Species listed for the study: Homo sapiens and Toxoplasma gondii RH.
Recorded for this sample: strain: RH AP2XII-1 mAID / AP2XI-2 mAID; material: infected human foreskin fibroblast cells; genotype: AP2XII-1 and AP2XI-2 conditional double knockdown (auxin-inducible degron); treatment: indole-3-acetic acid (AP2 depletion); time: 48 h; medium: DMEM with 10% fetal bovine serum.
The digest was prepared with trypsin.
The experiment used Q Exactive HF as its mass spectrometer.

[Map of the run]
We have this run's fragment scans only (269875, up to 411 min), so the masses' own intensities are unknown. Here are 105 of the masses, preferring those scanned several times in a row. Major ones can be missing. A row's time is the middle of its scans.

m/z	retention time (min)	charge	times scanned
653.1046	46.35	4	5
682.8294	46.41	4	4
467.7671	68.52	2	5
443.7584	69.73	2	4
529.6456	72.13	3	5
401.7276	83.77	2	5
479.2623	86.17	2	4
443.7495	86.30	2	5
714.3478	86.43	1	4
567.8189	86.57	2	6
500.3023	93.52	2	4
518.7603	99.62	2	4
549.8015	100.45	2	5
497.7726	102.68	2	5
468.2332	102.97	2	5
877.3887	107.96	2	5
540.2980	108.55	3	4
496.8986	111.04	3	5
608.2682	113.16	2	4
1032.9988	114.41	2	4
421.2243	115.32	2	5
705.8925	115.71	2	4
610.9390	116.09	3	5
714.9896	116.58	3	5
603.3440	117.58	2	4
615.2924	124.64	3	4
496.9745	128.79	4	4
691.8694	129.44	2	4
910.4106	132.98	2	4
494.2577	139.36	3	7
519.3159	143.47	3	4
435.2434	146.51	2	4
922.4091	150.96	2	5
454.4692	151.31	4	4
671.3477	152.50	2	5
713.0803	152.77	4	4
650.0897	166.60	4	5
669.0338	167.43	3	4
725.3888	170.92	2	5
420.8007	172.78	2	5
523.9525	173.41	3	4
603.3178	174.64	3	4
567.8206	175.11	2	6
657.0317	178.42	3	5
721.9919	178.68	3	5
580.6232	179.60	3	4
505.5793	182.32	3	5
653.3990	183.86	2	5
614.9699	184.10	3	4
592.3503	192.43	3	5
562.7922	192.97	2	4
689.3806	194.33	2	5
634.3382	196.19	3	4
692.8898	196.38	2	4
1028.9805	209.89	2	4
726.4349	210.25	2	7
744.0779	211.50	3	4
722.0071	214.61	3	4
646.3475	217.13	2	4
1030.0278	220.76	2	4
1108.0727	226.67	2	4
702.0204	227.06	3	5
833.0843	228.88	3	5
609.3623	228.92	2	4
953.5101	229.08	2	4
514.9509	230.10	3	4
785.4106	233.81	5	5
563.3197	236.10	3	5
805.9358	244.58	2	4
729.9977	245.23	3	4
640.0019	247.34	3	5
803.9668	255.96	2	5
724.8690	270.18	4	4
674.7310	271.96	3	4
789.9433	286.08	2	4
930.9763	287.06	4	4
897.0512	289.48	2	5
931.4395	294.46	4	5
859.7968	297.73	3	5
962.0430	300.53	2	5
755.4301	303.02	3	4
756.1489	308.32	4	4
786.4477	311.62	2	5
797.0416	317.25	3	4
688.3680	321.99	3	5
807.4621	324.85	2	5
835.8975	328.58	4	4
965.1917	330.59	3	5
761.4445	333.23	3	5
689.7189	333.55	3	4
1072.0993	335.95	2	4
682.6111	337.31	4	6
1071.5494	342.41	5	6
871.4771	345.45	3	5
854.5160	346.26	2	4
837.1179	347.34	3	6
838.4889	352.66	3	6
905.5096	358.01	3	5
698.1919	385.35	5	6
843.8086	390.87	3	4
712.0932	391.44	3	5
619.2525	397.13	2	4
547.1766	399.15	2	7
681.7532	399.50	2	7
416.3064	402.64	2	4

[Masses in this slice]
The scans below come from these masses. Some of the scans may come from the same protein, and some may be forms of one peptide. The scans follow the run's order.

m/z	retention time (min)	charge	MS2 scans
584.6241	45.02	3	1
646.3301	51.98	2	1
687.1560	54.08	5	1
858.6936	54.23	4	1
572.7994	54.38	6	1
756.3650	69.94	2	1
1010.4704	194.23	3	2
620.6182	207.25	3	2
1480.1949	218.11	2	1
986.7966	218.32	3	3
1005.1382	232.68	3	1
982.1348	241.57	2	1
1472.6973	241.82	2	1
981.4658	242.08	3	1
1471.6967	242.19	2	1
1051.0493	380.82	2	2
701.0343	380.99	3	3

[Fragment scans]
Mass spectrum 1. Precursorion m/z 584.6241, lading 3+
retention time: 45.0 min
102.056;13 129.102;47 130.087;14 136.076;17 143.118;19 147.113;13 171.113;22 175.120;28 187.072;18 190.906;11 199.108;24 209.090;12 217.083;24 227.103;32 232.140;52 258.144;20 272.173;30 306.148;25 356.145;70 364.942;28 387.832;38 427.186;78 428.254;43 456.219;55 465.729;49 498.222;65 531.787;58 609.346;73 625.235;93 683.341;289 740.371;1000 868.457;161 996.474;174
Assigned peaks: y1+ +R = 175.120, y2+ +G = 232.140, y8+ = 740.371, y9+ +K = 868.457, y14++ = 683.341, b2+ +VA = 171.113, a2+ = 143.118, a3+ = 258.144, AD internal = 187.072, TP internal = 199.108, PE-H2O internal = 209.090, DT internal = 217.083, PE internal = 227.103, PEE internal = 356.145, PEEA internal = 427.186, PEEAA internal = 498.222, Imm-E = 102.056
What it could be:
* VADTPEEAAKPGPAADGR (90%)

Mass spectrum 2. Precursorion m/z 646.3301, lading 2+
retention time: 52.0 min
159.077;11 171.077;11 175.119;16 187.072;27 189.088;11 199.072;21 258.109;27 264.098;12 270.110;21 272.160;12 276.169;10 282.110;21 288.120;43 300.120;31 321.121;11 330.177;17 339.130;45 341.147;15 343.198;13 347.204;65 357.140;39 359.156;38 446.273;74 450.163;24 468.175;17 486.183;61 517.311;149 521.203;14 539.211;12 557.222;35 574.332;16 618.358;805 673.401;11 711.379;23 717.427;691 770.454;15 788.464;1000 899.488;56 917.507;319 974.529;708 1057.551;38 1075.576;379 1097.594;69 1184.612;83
Assigned peaks: y1+ +R = 175.119, y2+ +T = 276.169, y3+ +A = 347.204, y4+ +V = 446.273, y5+ +A = 517.311, y6+ +T = 618.358, y7+ +V = 717.427, y8+ +A = 788.464, y9+ +E = 917.507, y10+ +G = 974.529, y11+ +T = 1075.576, y3-NH3+ = 330.177, y8-H2O+ = 770.454, y9-H2O+ = 899.488, b2-H2O+ = 199.072, b3-H2O+ = 300.120, b4-H2O+ = 357.140, b5-H2O+ = 486.183, b6-H2O+ = 557.222, a2+ = 189.088, TG internal = 159.077, GE internal = 187.072, GEA internal = 258.109, TGE-H2O internal = 270.110, AVT internal = 272.160, TGE internal = 288.120, AVTA internal = 343.198, TGEA internal = 359.156
What it could be:
* ESTGEAVTAVATR (99%)

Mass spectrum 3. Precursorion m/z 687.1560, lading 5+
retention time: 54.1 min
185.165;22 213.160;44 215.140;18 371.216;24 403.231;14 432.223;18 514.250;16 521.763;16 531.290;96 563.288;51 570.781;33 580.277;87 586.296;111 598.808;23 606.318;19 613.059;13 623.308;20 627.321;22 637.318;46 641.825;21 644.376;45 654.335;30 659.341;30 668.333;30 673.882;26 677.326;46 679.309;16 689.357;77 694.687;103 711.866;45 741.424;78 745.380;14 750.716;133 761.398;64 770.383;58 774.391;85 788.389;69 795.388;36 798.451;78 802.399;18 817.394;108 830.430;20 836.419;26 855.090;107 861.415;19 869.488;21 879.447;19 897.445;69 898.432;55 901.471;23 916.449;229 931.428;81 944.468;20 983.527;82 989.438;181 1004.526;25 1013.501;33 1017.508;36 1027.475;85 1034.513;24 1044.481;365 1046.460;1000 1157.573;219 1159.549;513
Assigned peaks: y4+ = 403.231, y6+ +GA = 531.290, y7+ +L = 644.376, y8+ +P = 741.424, y8++ = 371.216, y9+ +G = 798.451, y10+ +A = 869.488, y12+ +GG = 983.527, b7+ = 817.394, b12++ = 711.866, b13++ +V = 761.398, b17++ = 944.468, b19+++ +HG = 694.687, b21+++ +PA = 750.716, b22+++ +A = 774.391, b25+++ +QGG = 855.090
What it could be:
* KGEEHHVQHLLNVHAASHGPAAQGGAGPLGAGAQK (90%)

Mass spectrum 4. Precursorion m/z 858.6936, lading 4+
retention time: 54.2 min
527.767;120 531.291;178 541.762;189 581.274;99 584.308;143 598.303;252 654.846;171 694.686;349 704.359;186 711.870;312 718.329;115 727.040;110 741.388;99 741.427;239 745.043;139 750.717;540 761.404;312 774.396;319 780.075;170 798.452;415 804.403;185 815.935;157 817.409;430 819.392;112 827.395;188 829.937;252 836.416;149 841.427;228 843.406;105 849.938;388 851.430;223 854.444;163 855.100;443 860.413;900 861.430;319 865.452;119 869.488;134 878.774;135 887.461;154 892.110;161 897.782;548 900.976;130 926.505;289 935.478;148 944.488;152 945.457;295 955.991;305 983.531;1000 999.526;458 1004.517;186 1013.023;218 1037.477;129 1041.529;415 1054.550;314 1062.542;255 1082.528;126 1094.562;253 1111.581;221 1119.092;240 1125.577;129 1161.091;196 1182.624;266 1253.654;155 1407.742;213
The same neutral mass as scan 3, in a different charge state and at about the same time. Shared peaks include that scan's b21+++, b22+++, b25+++, y6+, y8+, y9+, y10+ and y12+.
Assigned peaks: y6+ = 531.291, y8+ +PL = 741.427, y9+ +G = 798.452, y10+ +A = 869.488, y11+ +G = 926.505, y12+ +G = 983.531, y13+ +Q = 1111.581, y14+ +A = 1182.624, y15+ +A = 1253.654, y17+ +GP = 1407.742, y21++ = 887.461, y22++ +H = 955.991, y24++ +NV = 1062.542, y25++ +L = 1119.092, b5+ = 581.274, b6+ +H = 718.329, b7+ +V = 817.409, b8+ +Q = 945.457, b9+ +H = 1082.528, b9++ = 541.762, b10++ +L = 598.303, b11++ +L = 654.846, b12++ +N = 711.870, b13++ +V = 761.404, b14++ +H = 829.937, b15++ +A = 865.452, b16++ +A = 900.976, b17++ +S = 944.488, b18++ +H = 1013.023, b19++ +G = 1041.529, b19+++ = 694.686, b20+++ +P = 727.040, b21++ +A = 1125.577, b21+++ = 750.717, b22++ +A = 1161.091, b22+++ = 774.396, b25+++ +QGG = 855.100, b26+++ +A = 878.774, b27+++ +G = 897.782, y13-NH3+ = 1094.562, b17-H2O++ = 935.478, b18-NH3++ = 1004.517, precursor-NH3++++ = 854.444
What it could be:
* KGEEHHVQHLLNVHAASHGPAAQGGAGPLGAGAQK (99%)

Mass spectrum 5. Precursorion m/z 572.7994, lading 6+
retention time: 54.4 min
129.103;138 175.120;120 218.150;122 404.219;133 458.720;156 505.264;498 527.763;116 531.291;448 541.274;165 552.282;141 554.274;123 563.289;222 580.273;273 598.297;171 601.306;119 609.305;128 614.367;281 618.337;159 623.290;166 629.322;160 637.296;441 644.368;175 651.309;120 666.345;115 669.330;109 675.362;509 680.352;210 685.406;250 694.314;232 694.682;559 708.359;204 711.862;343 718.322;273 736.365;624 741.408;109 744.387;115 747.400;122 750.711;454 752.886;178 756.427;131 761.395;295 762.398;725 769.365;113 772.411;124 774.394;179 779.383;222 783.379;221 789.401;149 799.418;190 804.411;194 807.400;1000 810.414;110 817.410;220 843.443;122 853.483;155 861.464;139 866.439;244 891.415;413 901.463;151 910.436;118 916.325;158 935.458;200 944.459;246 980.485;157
The same neutral mass as scan 4, at another charge and at about the same time. The peaks in common include that scan's b6+, b10++, b12++, b13++, b19+++, b21+++, b22+++ and y6+.
Assigned peaks: y6+ = 531.291, y7+ +L = 644.368, b6+ = 718.322, b10++ = 598.297, b12++ +LN = 711.862, b13++ +V = 761.395, b19+++ = 694.682, b21+++ +PA = 750.711, b22+++ +A = 774.394, y1-H2O+ = 129.103, y19-H2O++ = 807.400, b13-NH3++ = 752.886
What it could be:
* KGEEHHVQHLLNVHAASHGPAAQGGAGPLGAGAQK (90%)

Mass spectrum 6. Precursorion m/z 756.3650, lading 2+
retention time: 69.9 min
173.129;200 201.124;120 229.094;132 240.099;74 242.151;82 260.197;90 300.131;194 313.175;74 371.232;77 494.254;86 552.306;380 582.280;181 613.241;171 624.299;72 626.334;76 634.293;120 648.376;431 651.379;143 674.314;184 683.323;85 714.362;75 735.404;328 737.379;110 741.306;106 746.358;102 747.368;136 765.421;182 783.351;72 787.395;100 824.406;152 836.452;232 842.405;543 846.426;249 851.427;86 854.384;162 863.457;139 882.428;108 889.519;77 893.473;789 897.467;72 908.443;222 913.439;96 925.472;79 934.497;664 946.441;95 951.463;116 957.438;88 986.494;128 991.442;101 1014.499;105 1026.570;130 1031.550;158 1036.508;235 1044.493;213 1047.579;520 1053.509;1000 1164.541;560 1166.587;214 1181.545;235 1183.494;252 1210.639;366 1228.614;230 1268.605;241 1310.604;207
Assigned peaks: y2+ +LK = 260.197, y4+ +YE = 552.306, y5+ +V = 651.379, y6+ +N = 765.421, y7+ +A = 836.452, y8+ +G = 893.473, y9+ +C(cam) = 1053.509, y10+ +Q = 1181.545, y11+ +E = 1310.604, b2+ +SL = 201.124, y3-H2O+ = 371.232, y10-NH3+ = 1164.541, y10-H2O++ = 582.280, a2+ = 173.129
What it could be:
* SLEQC(cam)GANVYELK as its M+1 isotope (90%)
Probably mixed in: NNAYLAQSPQLYK, 2+, precursor 755.39. Ions: b2+ = 229.094, b3+ = 300.131, y5+ = 648.376, y6+ = 735.404, y8+ = 934.497, y9+ = 1047.579

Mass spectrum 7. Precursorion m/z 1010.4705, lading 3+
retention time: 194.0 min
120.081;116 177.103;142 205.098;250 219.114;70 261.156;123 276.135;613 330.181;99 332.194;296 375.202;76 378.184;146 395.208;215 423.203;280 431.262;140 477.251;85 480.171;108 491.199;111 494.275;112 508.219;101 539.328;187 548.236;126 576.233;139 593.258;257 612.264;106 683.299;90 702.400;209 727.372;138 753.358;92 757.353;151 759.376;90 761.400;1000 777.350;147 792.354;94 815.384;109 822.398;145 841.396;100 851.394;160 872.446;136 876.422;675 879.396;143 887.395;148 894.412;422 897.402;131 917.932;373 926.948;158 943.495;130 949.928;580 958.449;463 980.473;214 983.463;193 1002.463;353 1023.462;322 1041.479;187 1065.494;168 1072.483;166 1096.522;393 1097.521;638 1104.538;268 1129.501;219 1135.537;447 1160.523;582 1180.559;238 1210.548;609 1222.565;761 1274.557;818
Assigned peaks: y2+ +NK = 261.156, y3+ +A = 332.194, y4+ +V = 431.262, y7+ +GC(cam)L = 761.400, y8+ +N(deam) = 876.422, y9+ +M(ox) = 1023.462, y10+ +H = 1160.523, y11+ +N = 1274.557, y15++ = 815.384, y17++ +SA = 894.412, y18++ +Q = 958.449, b2+ +GF = 205.098, b3+ +A = 276.135, b4+ +F = 423.203, b8+ = 887.395, y18-NH3++ = 949.928, b10-H2O+ = 1096.522, a2+ = 177.103, a4+ = 395.208, FA internal = 219.114, SYDN internal = 480.171, Imm-F = 120.081
What it could be:
* GFAFVSYDNIQSAANAVNHM(ox)N(deam)GC(cam)LVANK (99%)

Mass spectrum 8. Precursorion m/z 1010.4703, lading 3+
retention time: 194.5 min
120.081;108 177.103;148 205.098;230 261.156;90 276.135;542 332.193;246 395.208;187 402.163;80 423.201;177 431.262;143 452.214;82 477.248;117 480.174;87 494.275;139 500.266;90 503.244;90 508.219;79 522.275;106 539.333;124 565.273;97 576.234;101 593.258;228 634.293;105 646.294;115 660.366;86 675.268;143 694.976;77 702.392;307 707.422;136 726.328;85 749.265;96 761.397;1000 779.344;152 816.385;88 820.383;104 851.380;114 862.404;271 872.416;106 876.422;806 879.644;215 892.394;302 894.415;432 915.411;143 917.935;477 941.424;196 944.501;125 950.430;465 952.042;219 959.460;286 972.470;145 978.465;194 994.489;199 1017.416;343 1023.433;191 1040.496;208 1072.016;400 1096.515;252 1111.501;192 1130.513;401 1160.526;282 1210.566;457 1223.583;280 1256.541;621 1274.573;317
Same precursor as scan 7. The peaks in common include that scan's y2+, y3+, y4+, y7+, y8+, y10+, y11+ and y17++.
Assigned peaks: y2+ +NK = 261.156, y3+ +A = 332.193, y4+ +V = 431.262, y7+ +GC(cam)L = 761.397, y8+ +N(deam) = 876.422, y10+ +HM(ox) = 1160.526, y11+ +N = 1274.573, y17++ = 894.415, y20++ +NIQ = 1072.016, b2+ +GF = 205.098, b3+ +A = 276.135, b4+ +F = 423.201, b5+ +V = 522.275, y9-CH4SO+ = 959.460, y11-CH4SO+ = 1210.566, b10-H2O+ = 1096.515, a2+ = 177.103, a4+ = 395.208, a5+ = 494.275, SYDN internal = 480.174, Imm-F = 120.081
What it could be:
* GFAFVSYDNIQSAANAVNHM(ox)N(deam)GC(cam)LVANK (90%)

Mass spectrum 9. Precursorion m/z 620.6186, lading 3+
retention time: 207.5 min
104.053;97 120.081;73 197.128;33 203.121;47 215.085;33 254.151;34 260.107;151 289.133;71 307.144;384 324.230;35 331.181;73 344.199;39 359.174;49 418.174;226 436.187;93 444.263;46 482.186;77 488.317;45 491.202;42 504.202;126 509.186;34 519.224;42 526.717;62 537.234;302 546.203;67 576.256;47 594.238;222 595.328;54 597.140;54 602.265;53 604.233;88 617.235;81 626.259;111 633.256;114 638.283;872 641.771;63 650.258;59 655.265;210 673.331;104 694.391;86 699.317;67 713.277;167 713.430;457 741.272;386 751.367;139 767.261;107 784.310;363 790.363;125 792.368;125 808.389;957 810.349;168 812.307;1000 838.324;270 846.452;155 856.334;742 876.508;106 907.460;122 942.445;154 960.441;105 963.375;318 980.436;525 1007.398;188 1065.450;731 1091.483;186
Assigned peaks: no ion series assigned
What it could be: no peptide assigned

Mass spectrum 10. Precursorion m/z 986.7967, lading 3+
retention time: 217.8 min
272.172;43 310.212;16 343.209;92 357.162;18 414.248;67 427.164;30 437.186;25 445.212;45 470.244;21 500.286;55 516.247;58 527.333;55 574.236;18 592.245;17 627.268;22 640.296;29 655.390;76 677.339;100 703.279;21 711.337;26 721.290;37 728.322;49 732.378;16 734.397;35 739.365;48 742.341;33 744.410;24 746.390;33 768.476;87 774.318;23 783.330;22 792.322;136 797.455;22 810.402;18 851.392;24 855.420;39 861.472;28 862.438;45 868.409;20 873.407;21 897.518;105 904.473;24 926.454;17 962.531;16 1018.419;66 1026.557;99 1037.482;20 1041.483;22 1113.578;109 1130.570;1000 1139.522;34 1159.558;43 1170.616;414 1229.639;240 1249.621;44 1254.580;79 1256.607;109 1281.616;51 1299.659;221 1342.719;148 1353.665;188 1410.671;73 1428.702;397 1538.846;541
Assigned peaks: y2+ +PR = 272.172, y3+ +A = 343.209, y4+ +A = 414.248, y5+ +I = 527.333, y6+ +Q = 655.390, y7+ +L = 768.476, y8+ +E = 897.518, y9+ +E = 1026.557, y11+ +GS = 1170.616, y12+ +E = 1299.659, y13+ +E = 1428.702, b5+ = 592.245, b6+ +E = 721.290, b7+ +A = 792.322, b9+ +PE = 1018.419, b4-H2O+ = 427.164, b5-H2O+ = 574.236, b6-H2O+ = 703.279, b7-H2O+ = 774.318, PAFE internal = 445.212, PAFEA internal = 516.247, PEIADN internal = 640.296
What it could be:
* EM(ox)PAFEAPEIADNVEEGSEELQIAAPR (99%)

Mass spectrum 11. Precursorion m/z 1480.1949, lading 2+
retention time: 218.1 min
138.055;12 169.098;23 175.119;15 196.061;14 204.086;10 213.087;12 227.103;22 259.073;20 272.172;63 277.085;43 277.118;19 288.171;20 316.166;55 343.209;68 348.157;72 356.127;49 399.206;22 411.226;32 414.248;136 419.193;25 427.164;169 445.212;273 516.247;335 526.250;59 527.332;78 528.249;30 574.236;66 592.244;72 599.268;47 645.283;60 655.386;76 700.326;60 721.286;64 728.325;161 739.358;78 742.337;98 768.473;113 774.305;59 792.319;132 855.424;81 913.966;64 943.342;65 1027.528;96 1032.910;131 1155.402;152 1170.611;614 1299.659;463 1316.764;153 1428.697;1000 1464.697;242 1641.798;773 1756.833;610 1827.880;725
Assigned peaks: y1+ +R = 175.119, y2+ +P = 272.172, y3+ +A = 343.209, y4+ +A = 414.248, y5+ +I = 527.332, y6+ +Q = 655.386, y7+ +L = 768.473, y11+ = 1170.611, y12+ +E = 1299.659, y13+ +E = 1428.697, y15+ +NV = 1641.798, y16+ +D = 1756.833, y17+ +A = 1827.880, b2+ +EM(ox) = 277.085, b5+ +PAF = 592.244, b6+ +E = 721.286, b7+ +A = 792.319, b2-CH4SO+ = 213.087, b2-H2O+ = 259.073, b3-H2O+ = 356.127, b4-H2O+ = 427.164, b5-CH4SO+ = 528.249, b5-H2O+ = 574.236, b7-CH4SO+ = 728.325, PA internal = 169.098, PE internal = 227.103, FE internal = 277.118, PAF internal = 316.166, AFE internal = 348.157, APEI internal = 411.226, AFEA internal = 419.193, PAFEA internal = 516.247, PEIAD internal = 526.250
What it could be:
* EM(ox)PAFEAPEIADNVEEGSEELQIAAPR as its M+1 isotope (99%)

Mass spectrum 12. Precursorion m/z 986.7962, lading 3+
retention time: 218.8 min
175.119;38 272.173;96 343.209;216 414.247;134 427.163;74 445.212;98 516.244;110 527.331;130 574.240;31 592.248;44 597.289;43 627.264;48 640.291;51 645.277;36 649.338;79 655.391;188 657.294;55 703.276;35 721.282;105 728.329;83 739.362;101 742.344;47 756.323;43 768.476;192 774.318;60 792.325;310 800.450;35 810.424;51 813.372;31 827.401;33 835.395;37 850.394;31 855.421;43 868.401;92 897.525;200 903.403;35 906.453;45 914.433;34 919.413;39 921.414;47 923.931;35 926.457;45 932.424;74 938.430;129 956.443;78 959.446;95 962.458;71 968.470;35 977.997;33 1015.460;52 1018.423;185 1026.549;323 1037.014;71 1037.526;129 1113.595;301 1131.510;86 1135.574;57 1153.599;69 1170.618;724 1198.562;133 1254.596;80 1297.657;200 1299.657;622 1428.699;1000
Same precursor as scan 10. The peaks in common include that scan's y5+, y6+, y7+, y8+, y9+, y11+, y12+ and y13+.
Assigned peaks: y1+ +R = 175.119, y2+ +P = 272.173, y3+ +A = 343.209, y4+ +A = 414.247, y5+ +I = 527.331, y6+ +Q = 655.391, y7+ +L = 768.476, y8+ +E = 897.525, y9+ +E = 1026.549, y10+ +S = 1113.595, y11+ +G = 1170.618, y12+ +E = 1299.657, y13+ +E = 1428.699, y17++ = 914.433, b5+ = 592.248, b6+ +E = 721.282, b7+ +A = 792.325, b9+ +PE = 1018.423, b10+ +I = 1131.510, y11-NH3+ = 1153.599, b4-H2O+ = 427.163, b5-H2O+ = 574.240, b6-CH4SO+ = 657.294, b6-H2O+ = 703.276, b7-CH4SO+ = 728.329, b7-H2O+ = 774.318, PAFE internal = 445.212, PAFEA internal = 516.244
What it could be:
* EM(ox)PAFEAPEIADNVEEGSEELQIAAPR (99%)

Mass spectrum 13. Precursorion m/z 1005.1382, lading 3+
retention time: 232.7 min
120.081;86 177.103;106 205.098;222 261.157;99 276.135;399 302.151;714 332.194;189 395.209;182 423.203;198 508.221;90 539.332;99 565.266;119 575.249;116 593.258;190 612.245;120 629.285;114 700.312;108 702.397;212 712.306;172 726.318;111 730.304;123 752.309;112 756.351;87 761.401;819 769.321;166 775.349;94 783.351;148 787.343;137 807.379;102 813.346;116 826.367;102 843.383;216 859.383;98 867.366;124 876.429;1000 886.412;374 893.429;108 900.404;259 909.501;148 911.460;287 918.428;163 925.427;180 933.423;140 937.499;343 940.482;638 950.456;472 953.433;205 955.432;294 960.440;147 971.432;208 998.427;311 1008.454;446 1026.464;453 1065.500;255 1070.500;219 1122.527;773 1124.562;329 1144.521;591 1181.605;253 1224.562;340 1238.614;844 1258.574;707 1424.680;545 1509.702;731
Against scan 8, the neutral mass is about 16.00 Da lighter. Shared peaks include scan 8's b2+, b3+, b4+, y2+, y3+, y7+ and y8+. Shifted by that mass, divided by the ion's charge: scan 8's y10+ to 1144.521, y11+ to 1258.574, y17++ to 886.412.
Assigned peaks: y2+ +NK = 261.157, y3+ +A = 332.194, y7+ = 761.401, y8+ +N(deam) = 876.429, y10+ +HM = 1144.521, y11+ +N = 1258.574, y15++ = 807.379, y17++ +SA = 886.412, y18++ +Q = 950.456, b2+ +GF = 205.098, b3+ +A = 276.135, b4+ +F = 423.203, b11-H2O+ = 1224.562, a2+ = 177.103, a4+ = 395.209, Imm-F = 120.081
What it could be:
* GFAFVSYDNIQSAANAVNHMN(deam)GC(cam)LVANK (90%)

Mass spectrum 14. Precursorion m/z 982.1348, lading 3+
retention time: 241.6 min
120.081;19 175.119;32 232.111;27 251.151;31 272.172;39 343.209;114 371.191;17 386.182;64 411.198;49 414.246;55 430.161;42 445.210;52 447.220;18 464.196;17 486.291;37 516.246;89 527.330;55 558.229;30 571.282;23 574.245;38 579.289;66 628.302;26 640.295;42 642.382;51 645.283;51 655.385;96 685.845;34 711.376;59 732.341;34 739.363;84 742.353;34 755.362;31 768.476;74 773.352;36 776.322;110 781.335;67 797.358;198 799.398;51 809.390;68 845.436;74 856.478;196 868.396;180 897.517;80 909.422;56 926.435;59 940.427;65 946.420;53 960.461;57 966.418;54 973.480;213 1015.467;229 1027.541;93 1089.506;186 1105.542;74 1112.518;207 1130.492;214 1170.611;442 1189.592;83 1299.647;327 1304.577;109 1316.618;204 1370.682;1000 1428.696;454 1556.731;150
Assigned peaks: y1+ +R = 175.119, y2+ +P = 272.172, y3+ +A = 343.209, y4+ +A = 414.246, y5+ +I = 527.330, y6+ +Q = 655.385, y7+ +L = 768.476, y8+ +E = 897.517, y11+ +GSE = 1170.611, y12+ +E = 1299.647, y13+ +E = 1428.696, b7+ = 776.322, ELQ internal = 371.191, PAFE internal = 445.210, PAFEA internal = 516.246, PEIADN internal = 640.295, Imm-F = 120.081
What it could be:
* EMPAFEAPEIADNVEEGSEELQIAAPR as its M+2 isotope (90%)

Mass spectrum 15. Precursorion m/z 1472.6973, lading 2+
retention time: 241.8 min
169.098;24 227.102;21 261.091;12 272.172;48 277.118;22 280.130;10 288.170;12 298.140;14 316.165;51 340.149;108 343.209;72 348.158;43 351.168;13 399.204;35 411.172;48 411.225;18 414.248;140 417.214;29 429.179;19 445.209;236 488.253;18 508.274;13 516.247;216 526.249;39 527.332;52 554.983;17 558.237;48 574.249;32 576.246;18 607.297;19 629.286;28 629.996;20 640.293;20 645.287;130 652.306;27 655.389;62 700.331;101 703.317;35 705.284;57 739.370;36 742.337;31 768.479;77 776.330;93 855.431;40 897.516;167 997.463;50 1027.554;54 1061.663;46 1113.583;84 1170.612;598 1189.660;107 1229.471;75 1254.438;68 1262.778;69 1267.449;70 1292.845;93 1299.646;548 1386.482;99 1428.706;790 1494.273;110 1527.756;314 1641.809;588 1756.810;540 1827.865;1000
Assigned peaks: y2+ +PR = 272.172, y3+ +A = 343.209, y4+ +A = 414.248, y5+ +I = 527.332, y6+ +Q = 655.389, y7+ +L = 768.479, y8+ +E = 897.516, y10+ +SE = 1113.583, y11+ +G = 1170.612, y12+ +E = 1299.646, y13+ +E = 1428.706, y14+ +V = 1527.756, y15+ +N = 1641.809, y16+ +D = 1756.810, y17+ +A = 1827.865, b2+ +EM = 261.091, b4+ +PA = 429.179, b5+ +F = 576.246, b6+ +E = 705.284, b7+ +A = 776.330, b4-H2O+ = 411.172, b5-H2O+ = 558.237, PA internal = 169.098, PE internal = 227.102, FE internal = 277.118, EAP-H2O internal = 280.130, EAP internal = 298.140, PAF internal = 316.165, AFE internal = 348.158, APEI internal = 411.225, PAFE internal = 445.209, PAFEA internal = 516.247, PEIAD internal = 526.249, PEIADN internal = 640.293
What it could be:
* EMPAFEAPEIADNVEEGSEELQIAAPR as its M+2 isotope (99%)

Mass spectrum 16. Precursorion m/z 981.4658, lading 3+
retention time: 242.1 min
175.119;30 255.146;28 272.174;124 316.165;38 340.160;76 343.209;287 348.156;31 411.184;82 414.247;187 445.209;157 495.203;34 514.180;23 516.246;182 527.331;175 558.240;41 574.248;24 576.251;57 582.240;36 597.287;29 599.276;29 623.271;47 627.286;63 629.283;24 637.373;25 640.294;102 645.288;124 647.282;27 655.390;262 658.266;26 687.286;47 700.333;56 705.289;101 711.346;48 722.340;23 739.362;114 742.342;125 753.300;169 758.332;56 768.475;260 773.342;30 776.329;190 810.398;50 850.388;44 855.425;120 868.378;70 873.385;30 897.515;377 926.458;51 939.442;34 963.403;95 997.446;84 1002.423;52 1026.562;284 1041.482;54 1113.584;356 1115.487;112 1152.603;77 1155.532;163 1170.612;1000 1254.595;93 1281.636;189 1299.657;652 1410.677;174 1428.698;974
Relative to scan 12, this peptide measures about 15.99 Da lighter. Recurring here: that scan's y6+, y7+, y8+, y9+, y10+, y11+, y12+ and y13+. Moved by the same mass: that scan's b5+ to 576.251, b6+ to 705.289, b7+ to 776.329, b9+ to 1002.423.
Assigned peaks: y1+ +R = 175.119, y2+ +P = 272.174, y3+ +A = 343.209, y4+ +A = 414.247, y5+ +I = 527.331, y6+ +Q = 655.390, y7+ +L = 768.475, y8+ +E = 897.515, y9+ +E = 1026.562, y10+ +S = 1113.584, y11+ +G = 1170.612, y12+ +E = 1299.657, y13+ +E = 1428.698, b5+ = 576.251, b6+ +E = 705.289, b7+ +A = 776.329, b8+ +P = 873.385, b9+ +E = 1002.423, y2-NH3+ = 255.146, y11-H2O+ = 1152.603, y12-H2O+ = 1281.636, y13-H2O+ = 1410.677, b5-H2O+ = 558.240, b6-H2O+ = 687.286, PAF internal = 316.165, AFE internal = 348.156, PAFE internal = 445.209, PAFEA internal = 516.246, PEIADN internal = 640.294
What it could be:
* EMPAFEAPEIADNVEEGSEELQIAAPR (99%)

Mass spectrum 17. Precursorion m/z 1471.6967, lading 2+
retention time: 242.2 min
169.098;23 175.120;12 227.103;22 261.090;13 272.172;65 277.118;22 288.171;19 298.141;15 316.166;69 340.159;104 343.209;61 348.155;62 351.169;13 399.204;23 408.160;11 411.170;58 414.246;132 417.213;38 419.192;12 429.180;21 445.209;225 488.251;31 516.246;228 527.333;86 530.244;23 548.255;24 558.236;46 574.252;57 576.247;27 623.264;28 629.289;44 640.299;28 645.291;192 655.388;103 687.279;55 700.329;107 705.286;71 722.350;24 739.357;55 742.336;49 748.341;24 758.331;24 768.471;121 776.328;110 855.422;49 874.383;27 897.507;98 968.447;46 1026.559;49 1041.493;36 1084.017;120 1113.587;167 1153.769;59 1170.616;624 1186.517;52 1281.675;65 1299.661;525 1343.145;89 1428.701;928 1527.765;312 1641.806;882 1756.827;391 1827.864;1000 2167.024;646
The same neutral mass as scan 16, in a different charge state and at about the same time. Shared peaks include scan 16's y6+, y7+, y8+, y9+, y10+, y11+, y12+ and y13+.
Assigned peaks: y1+ +R = 175.120, y2+ +P = 272.172, y3+ +A = 343.209, y4+ +A = 414.246, y5+ +I = 527.333, y6+ +Q = 655.388, y7+ +L = 768.471, y8+ +E = 897.507, y9+ +E = 1026.559, y10+ +S = 1113.587, y11+ +G = 1170.616, y12+ +E = 1299.661, y13+ +E = 1428.701, y14+ +V = 1527.765, y15+ +N = 1641.806, y16+ +D = 1756.827, y17+ +A = 1827.864, y20+ +PEI = 2167.024, y20++ = 1084.017, b2+ +EM = 261.090, b4+ +PA = 429.180, b5+ +F = 576.247, b6+ +E = 705.286, b7+ +A = 776.328, b4-H2O+ = 411.170, b5-H2O+ = 558.236, b6-H2O+ = 687.279, a5+ = 548.255, PA internal = 169.098, PE internal = 227.103, FE internal = 277.118, EAP internal = 298.141, PAF internal = 316.166, AFE internal = 348.155, AFEA internal = 419.192, PAFE internal = 445.209, PAFEA internal = 516.246
What it could be:
* EMPAFEAPEIADNVEEGSEELQIAAPR (99%)

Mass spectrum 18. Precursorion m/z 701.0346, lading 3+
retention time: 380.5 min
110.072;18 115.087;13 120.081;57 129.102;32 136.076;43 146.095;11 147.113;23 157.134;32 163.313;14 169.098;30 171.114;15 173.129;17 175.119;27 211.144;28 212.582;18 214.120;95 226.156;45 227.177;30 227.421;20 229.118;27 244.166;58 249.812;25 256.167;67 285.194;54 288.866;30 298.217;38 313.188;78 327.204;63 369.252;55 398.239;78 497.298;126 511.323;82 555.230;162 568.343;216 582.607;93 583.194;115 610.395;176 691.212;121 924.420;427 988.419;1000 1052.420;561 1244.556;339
Assigned peaks: y1+ +K = 147.113, y4+ +M(ox)M(ox)N = 555.230, y9+ = 1052.420, b3+ +AAA = 214.120, b4+ +V = 313.188, b7+ +IAA = 568.343, y1-H2O+ = 129.102, y9-CH4SO+ = 988.419, a2+ = 115.087, a4+ = 285.194, IAA internal = 256.167, IAAI internal = 369.252, Imm-Y = 136.076
What it could be:
* AAAVIAAILAALGGGYYM(ox)M(ox)NK (90%)

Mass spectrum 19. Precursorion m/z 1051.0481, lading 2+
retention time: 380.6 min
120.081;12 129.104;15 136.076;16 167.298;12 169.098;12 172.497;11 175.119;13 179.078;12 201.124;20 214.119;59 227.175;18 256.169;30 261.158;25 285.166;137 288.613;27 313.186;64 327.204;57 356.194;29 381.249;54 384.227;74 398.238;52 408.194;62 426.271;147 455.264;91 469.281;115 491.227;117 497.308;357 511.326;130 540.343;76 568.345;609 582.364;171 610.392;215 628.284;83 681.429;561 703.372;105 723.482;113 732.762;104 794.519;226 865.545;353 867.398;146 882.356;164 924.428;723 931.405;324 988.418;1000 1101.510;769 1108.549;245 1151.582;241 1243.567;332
Same neutral mass as scan 18, in a different charge state and at about the same time. Recurring here: scan 18's b3+, b4+ and b7+.
Assigned peaks: y2+ +NK = 261.158, y3+ +M(ox) = 408.194, b3+ +AAA = 214.119, b4+ +V = 313.186, b5+ +I = 426.271, b6+ +A = 497.308, b7+ +A = 568.345, b8+ +I = 681.429, b9+ +L = 794.519, b10+ +A = 865.545, y1-H2O+ = 129.104, y4-CH4SO+ = 491.227, y9-CH4SO+ = 988.418, y10-CH4SO+ = 1101.510, Imm-Y = 136.076
What it could be:
* AAAVIAAILAALGGGYYM(ox)M(ox)NK (99%)

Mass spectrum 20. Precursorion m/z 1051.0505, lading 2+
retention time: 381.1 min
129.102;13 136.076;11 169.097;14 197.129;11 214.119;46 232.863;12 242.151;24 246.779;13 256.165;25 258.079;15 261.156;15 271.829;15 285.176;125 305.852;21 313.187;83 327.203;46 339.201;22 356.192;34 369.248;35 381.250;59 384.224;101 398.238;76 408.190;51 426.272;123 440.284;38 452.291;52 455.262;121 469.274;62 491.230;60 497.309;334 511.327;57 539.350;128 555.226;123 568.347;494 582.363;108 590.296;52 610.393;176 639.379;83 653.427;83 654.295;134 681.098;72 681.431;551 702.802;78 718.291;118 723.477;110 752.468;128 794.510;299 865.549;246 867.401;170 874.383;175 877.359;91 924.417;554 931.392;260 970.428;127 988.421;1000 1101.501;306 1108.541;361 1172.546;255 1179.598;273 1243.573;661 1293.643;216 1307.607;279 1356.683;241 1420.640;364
The same neutral mass as scan 18, in a different charge state. The peaks in common include scan 18's b3+, b4+, b7+ and y4+.
Assigned peaks: y2+ +NK = 261.156, y3+ +M(ox) = 408.190, y4+ +M(ox) = 555.226, y5+ +Y = 718.291, y12++ = 654.295, b3+ +AAA = 214.119, b4+ +V = 313.187, b5+ +I = 426.272, b6+ +A = 497.309, b7+ +A = 568.347, b8+ +I = 681.431, b9+ +L = 794.510, b10+ +A = 865.549, y1-H2O+ = 129.102, y4-CH4SO+ = 491.230, y7-CH4SO+ = 874.383, y9-CH4SO+ = 988.421, y10-CH4SO+ = 1101.501, y11-CH4SO+ = 1172.546, y12-CH4SO+ = 1243.573, AAV internal = 242.151, IAA internal = 256.165, IAAI internal = 369.248, Imm-Y = 136.076
What it could be:
* AAAVIAAILAALGGGYYM(ox)M(ox)NK (99%)

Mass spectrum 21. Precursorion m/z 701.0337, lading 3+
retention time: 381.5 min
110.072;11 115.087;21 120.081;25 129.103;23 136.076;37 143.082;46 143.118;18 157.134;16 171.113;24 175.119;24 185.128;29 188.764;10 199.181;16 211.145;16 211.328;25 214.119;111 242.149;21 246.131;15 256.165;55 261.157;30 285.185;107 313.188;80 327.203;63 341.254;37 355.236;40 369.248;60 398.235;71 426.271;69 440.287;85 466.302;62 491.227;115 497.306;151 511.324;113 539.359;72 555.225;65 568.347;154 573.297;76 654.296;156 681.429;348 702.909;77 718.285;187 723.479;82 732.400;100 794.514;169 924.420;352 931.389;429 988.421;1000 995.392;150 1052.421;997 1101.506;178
Same neutral mass as scan 19, in a different charge state. Recurring here: scan 19's b3+, b4+, b5+, b6+, b7+, b8+, b9+ and y2+.
Assigned peaks: y2+ +NK = 261.157, y4+ +M(ox)M(ox) = 555.225, y5+ +Y = 718.285, y8+ +GGY = 995.392, y9+ +G = 1052.421, y12++ +AAL = 654.296, b2+ +AA = 143.082, b3+ +A = 214.119, b4+ +V = 313.188, b5+ +I = 426.271, b6+ +A = 497.306, b7+ +A = 568.347, b8+ +I = 681.429, b9+ +L = 794.514, y1-H2O+ = 129.103, y4-CH4SO+ = 491.227, y9-CH4SO+ = 988.421, y10-CH4SO+ = 1101.506, a2+ = 115.087, AV-CO internal = 143.118, IA-CO internal = 157.134, AV internal = 171.113, IA internal = 185.128, AAV internal = 242.149, IAA internal = 256.165, AAVI internal = 355.236, IAAI internal = 369.248, Imm-Y = 136.076
What it could be:
* AAAVIAAILAALGGGYYM(ox)M(ox)NK (99%)

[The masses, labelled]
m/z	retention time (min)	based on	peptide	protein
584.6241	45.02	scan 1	VADTPEEAAKPGPAADGR	Transmembrane protein (A0A7J6K650)
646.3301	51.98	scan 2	ESTGEAVTAVATR	Transmembrane protein (A0A7J6K650)
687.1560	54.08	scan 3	KGEEHHVQHLLNVHAASHGPAAQGGAGPLGAGAQK	RNA recognition motif domain-containing protein (B9PGV5)
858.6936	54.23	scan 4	KGEEHHVQHLLNVHAASHGPAAQGGAGPLGAGAQK	RNA recognition motif domain-containing protein (B9PGV5)
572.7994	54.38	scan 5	KGEEHHVQHLLNVHAASHGPAAQGGAGPLGAGAQK	RNA recognition motif domain-containing protein (B9PGV5)
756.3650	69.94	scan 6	SLEQC(cam)GANVYELK as its M+1 isotope	-
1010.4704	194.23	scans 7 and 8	GFAFVSYDNIQSAANAVNHM(ox)N(deam)GC(cam)LVANK	RNA recognition motif domain-containing protein (B9PGV5)
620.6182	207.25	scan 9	no label	-
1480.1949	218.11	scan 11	EM(ox)PAFEAPEIADNVEEGSEELQIAAPR as its M+1 isotope	Transmembrane protein (A0A7J6K650)
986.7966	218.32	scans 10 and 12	EM(ox)PAFEAPEIADNVEEGSEELQIAAPR	Transmembrane protein (A0A7J6K650)
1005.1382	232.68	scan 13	GFAFVSYDNIQSAANAVNHMN(deam)GC(cam)LVANK	RNA recognition motif domain-containing protein (B9PGV5)
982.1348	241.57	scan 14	EMPAFEAPEIADNVEEGSEELQIAAPR as its M+2 isotope	Transmembrane protein (A0A7J6K650)
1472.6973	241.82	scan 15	EMPAFEAPEIADNVEEGSEELQIAAPR as its M+2 isotope	Transmembrane protein (A0A7J6K650)
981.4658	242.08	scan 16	EMPAFEAPEIADNVEEGSEELQIAAPR	Transmembrane protein (A0A7J6K650)
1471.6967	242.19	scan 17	EMPAFEAPEIADNVEEGSEELQIAAPR	Transmembrane protein (A0A7J6K650)
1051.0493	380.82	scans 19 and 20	AAAVIAAILAALGGGYYM(ox)M(ox)NK	Transmembrane protein (A0A7J6K650)
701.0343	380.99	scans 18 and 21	AAAVIAAILAALGGGYYM(ox)M(ox)NK	Transmembrane protein (A0A7J6K650)

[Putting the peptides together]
- Scans 1, 2, 10, 11, 12, 14, 15, 16, 17, 18, 19, 20 and 21: 4 peptides of Transmembrane protein (TGRH88_078080, A0A7J6K650, Toxoplasma gondii). These scans cover residues 25-64, 86-106 and 129-146 of its 213 residues.
- Scans 3, 4, 5, 7, 8 and 13: 2 peptides of RNA recognition motif domain-containing protein (BN1205_015220, B9PGV5, Toxoplasma gondii). These scans cover residues 450-477 and 485-519 of its 648 residues.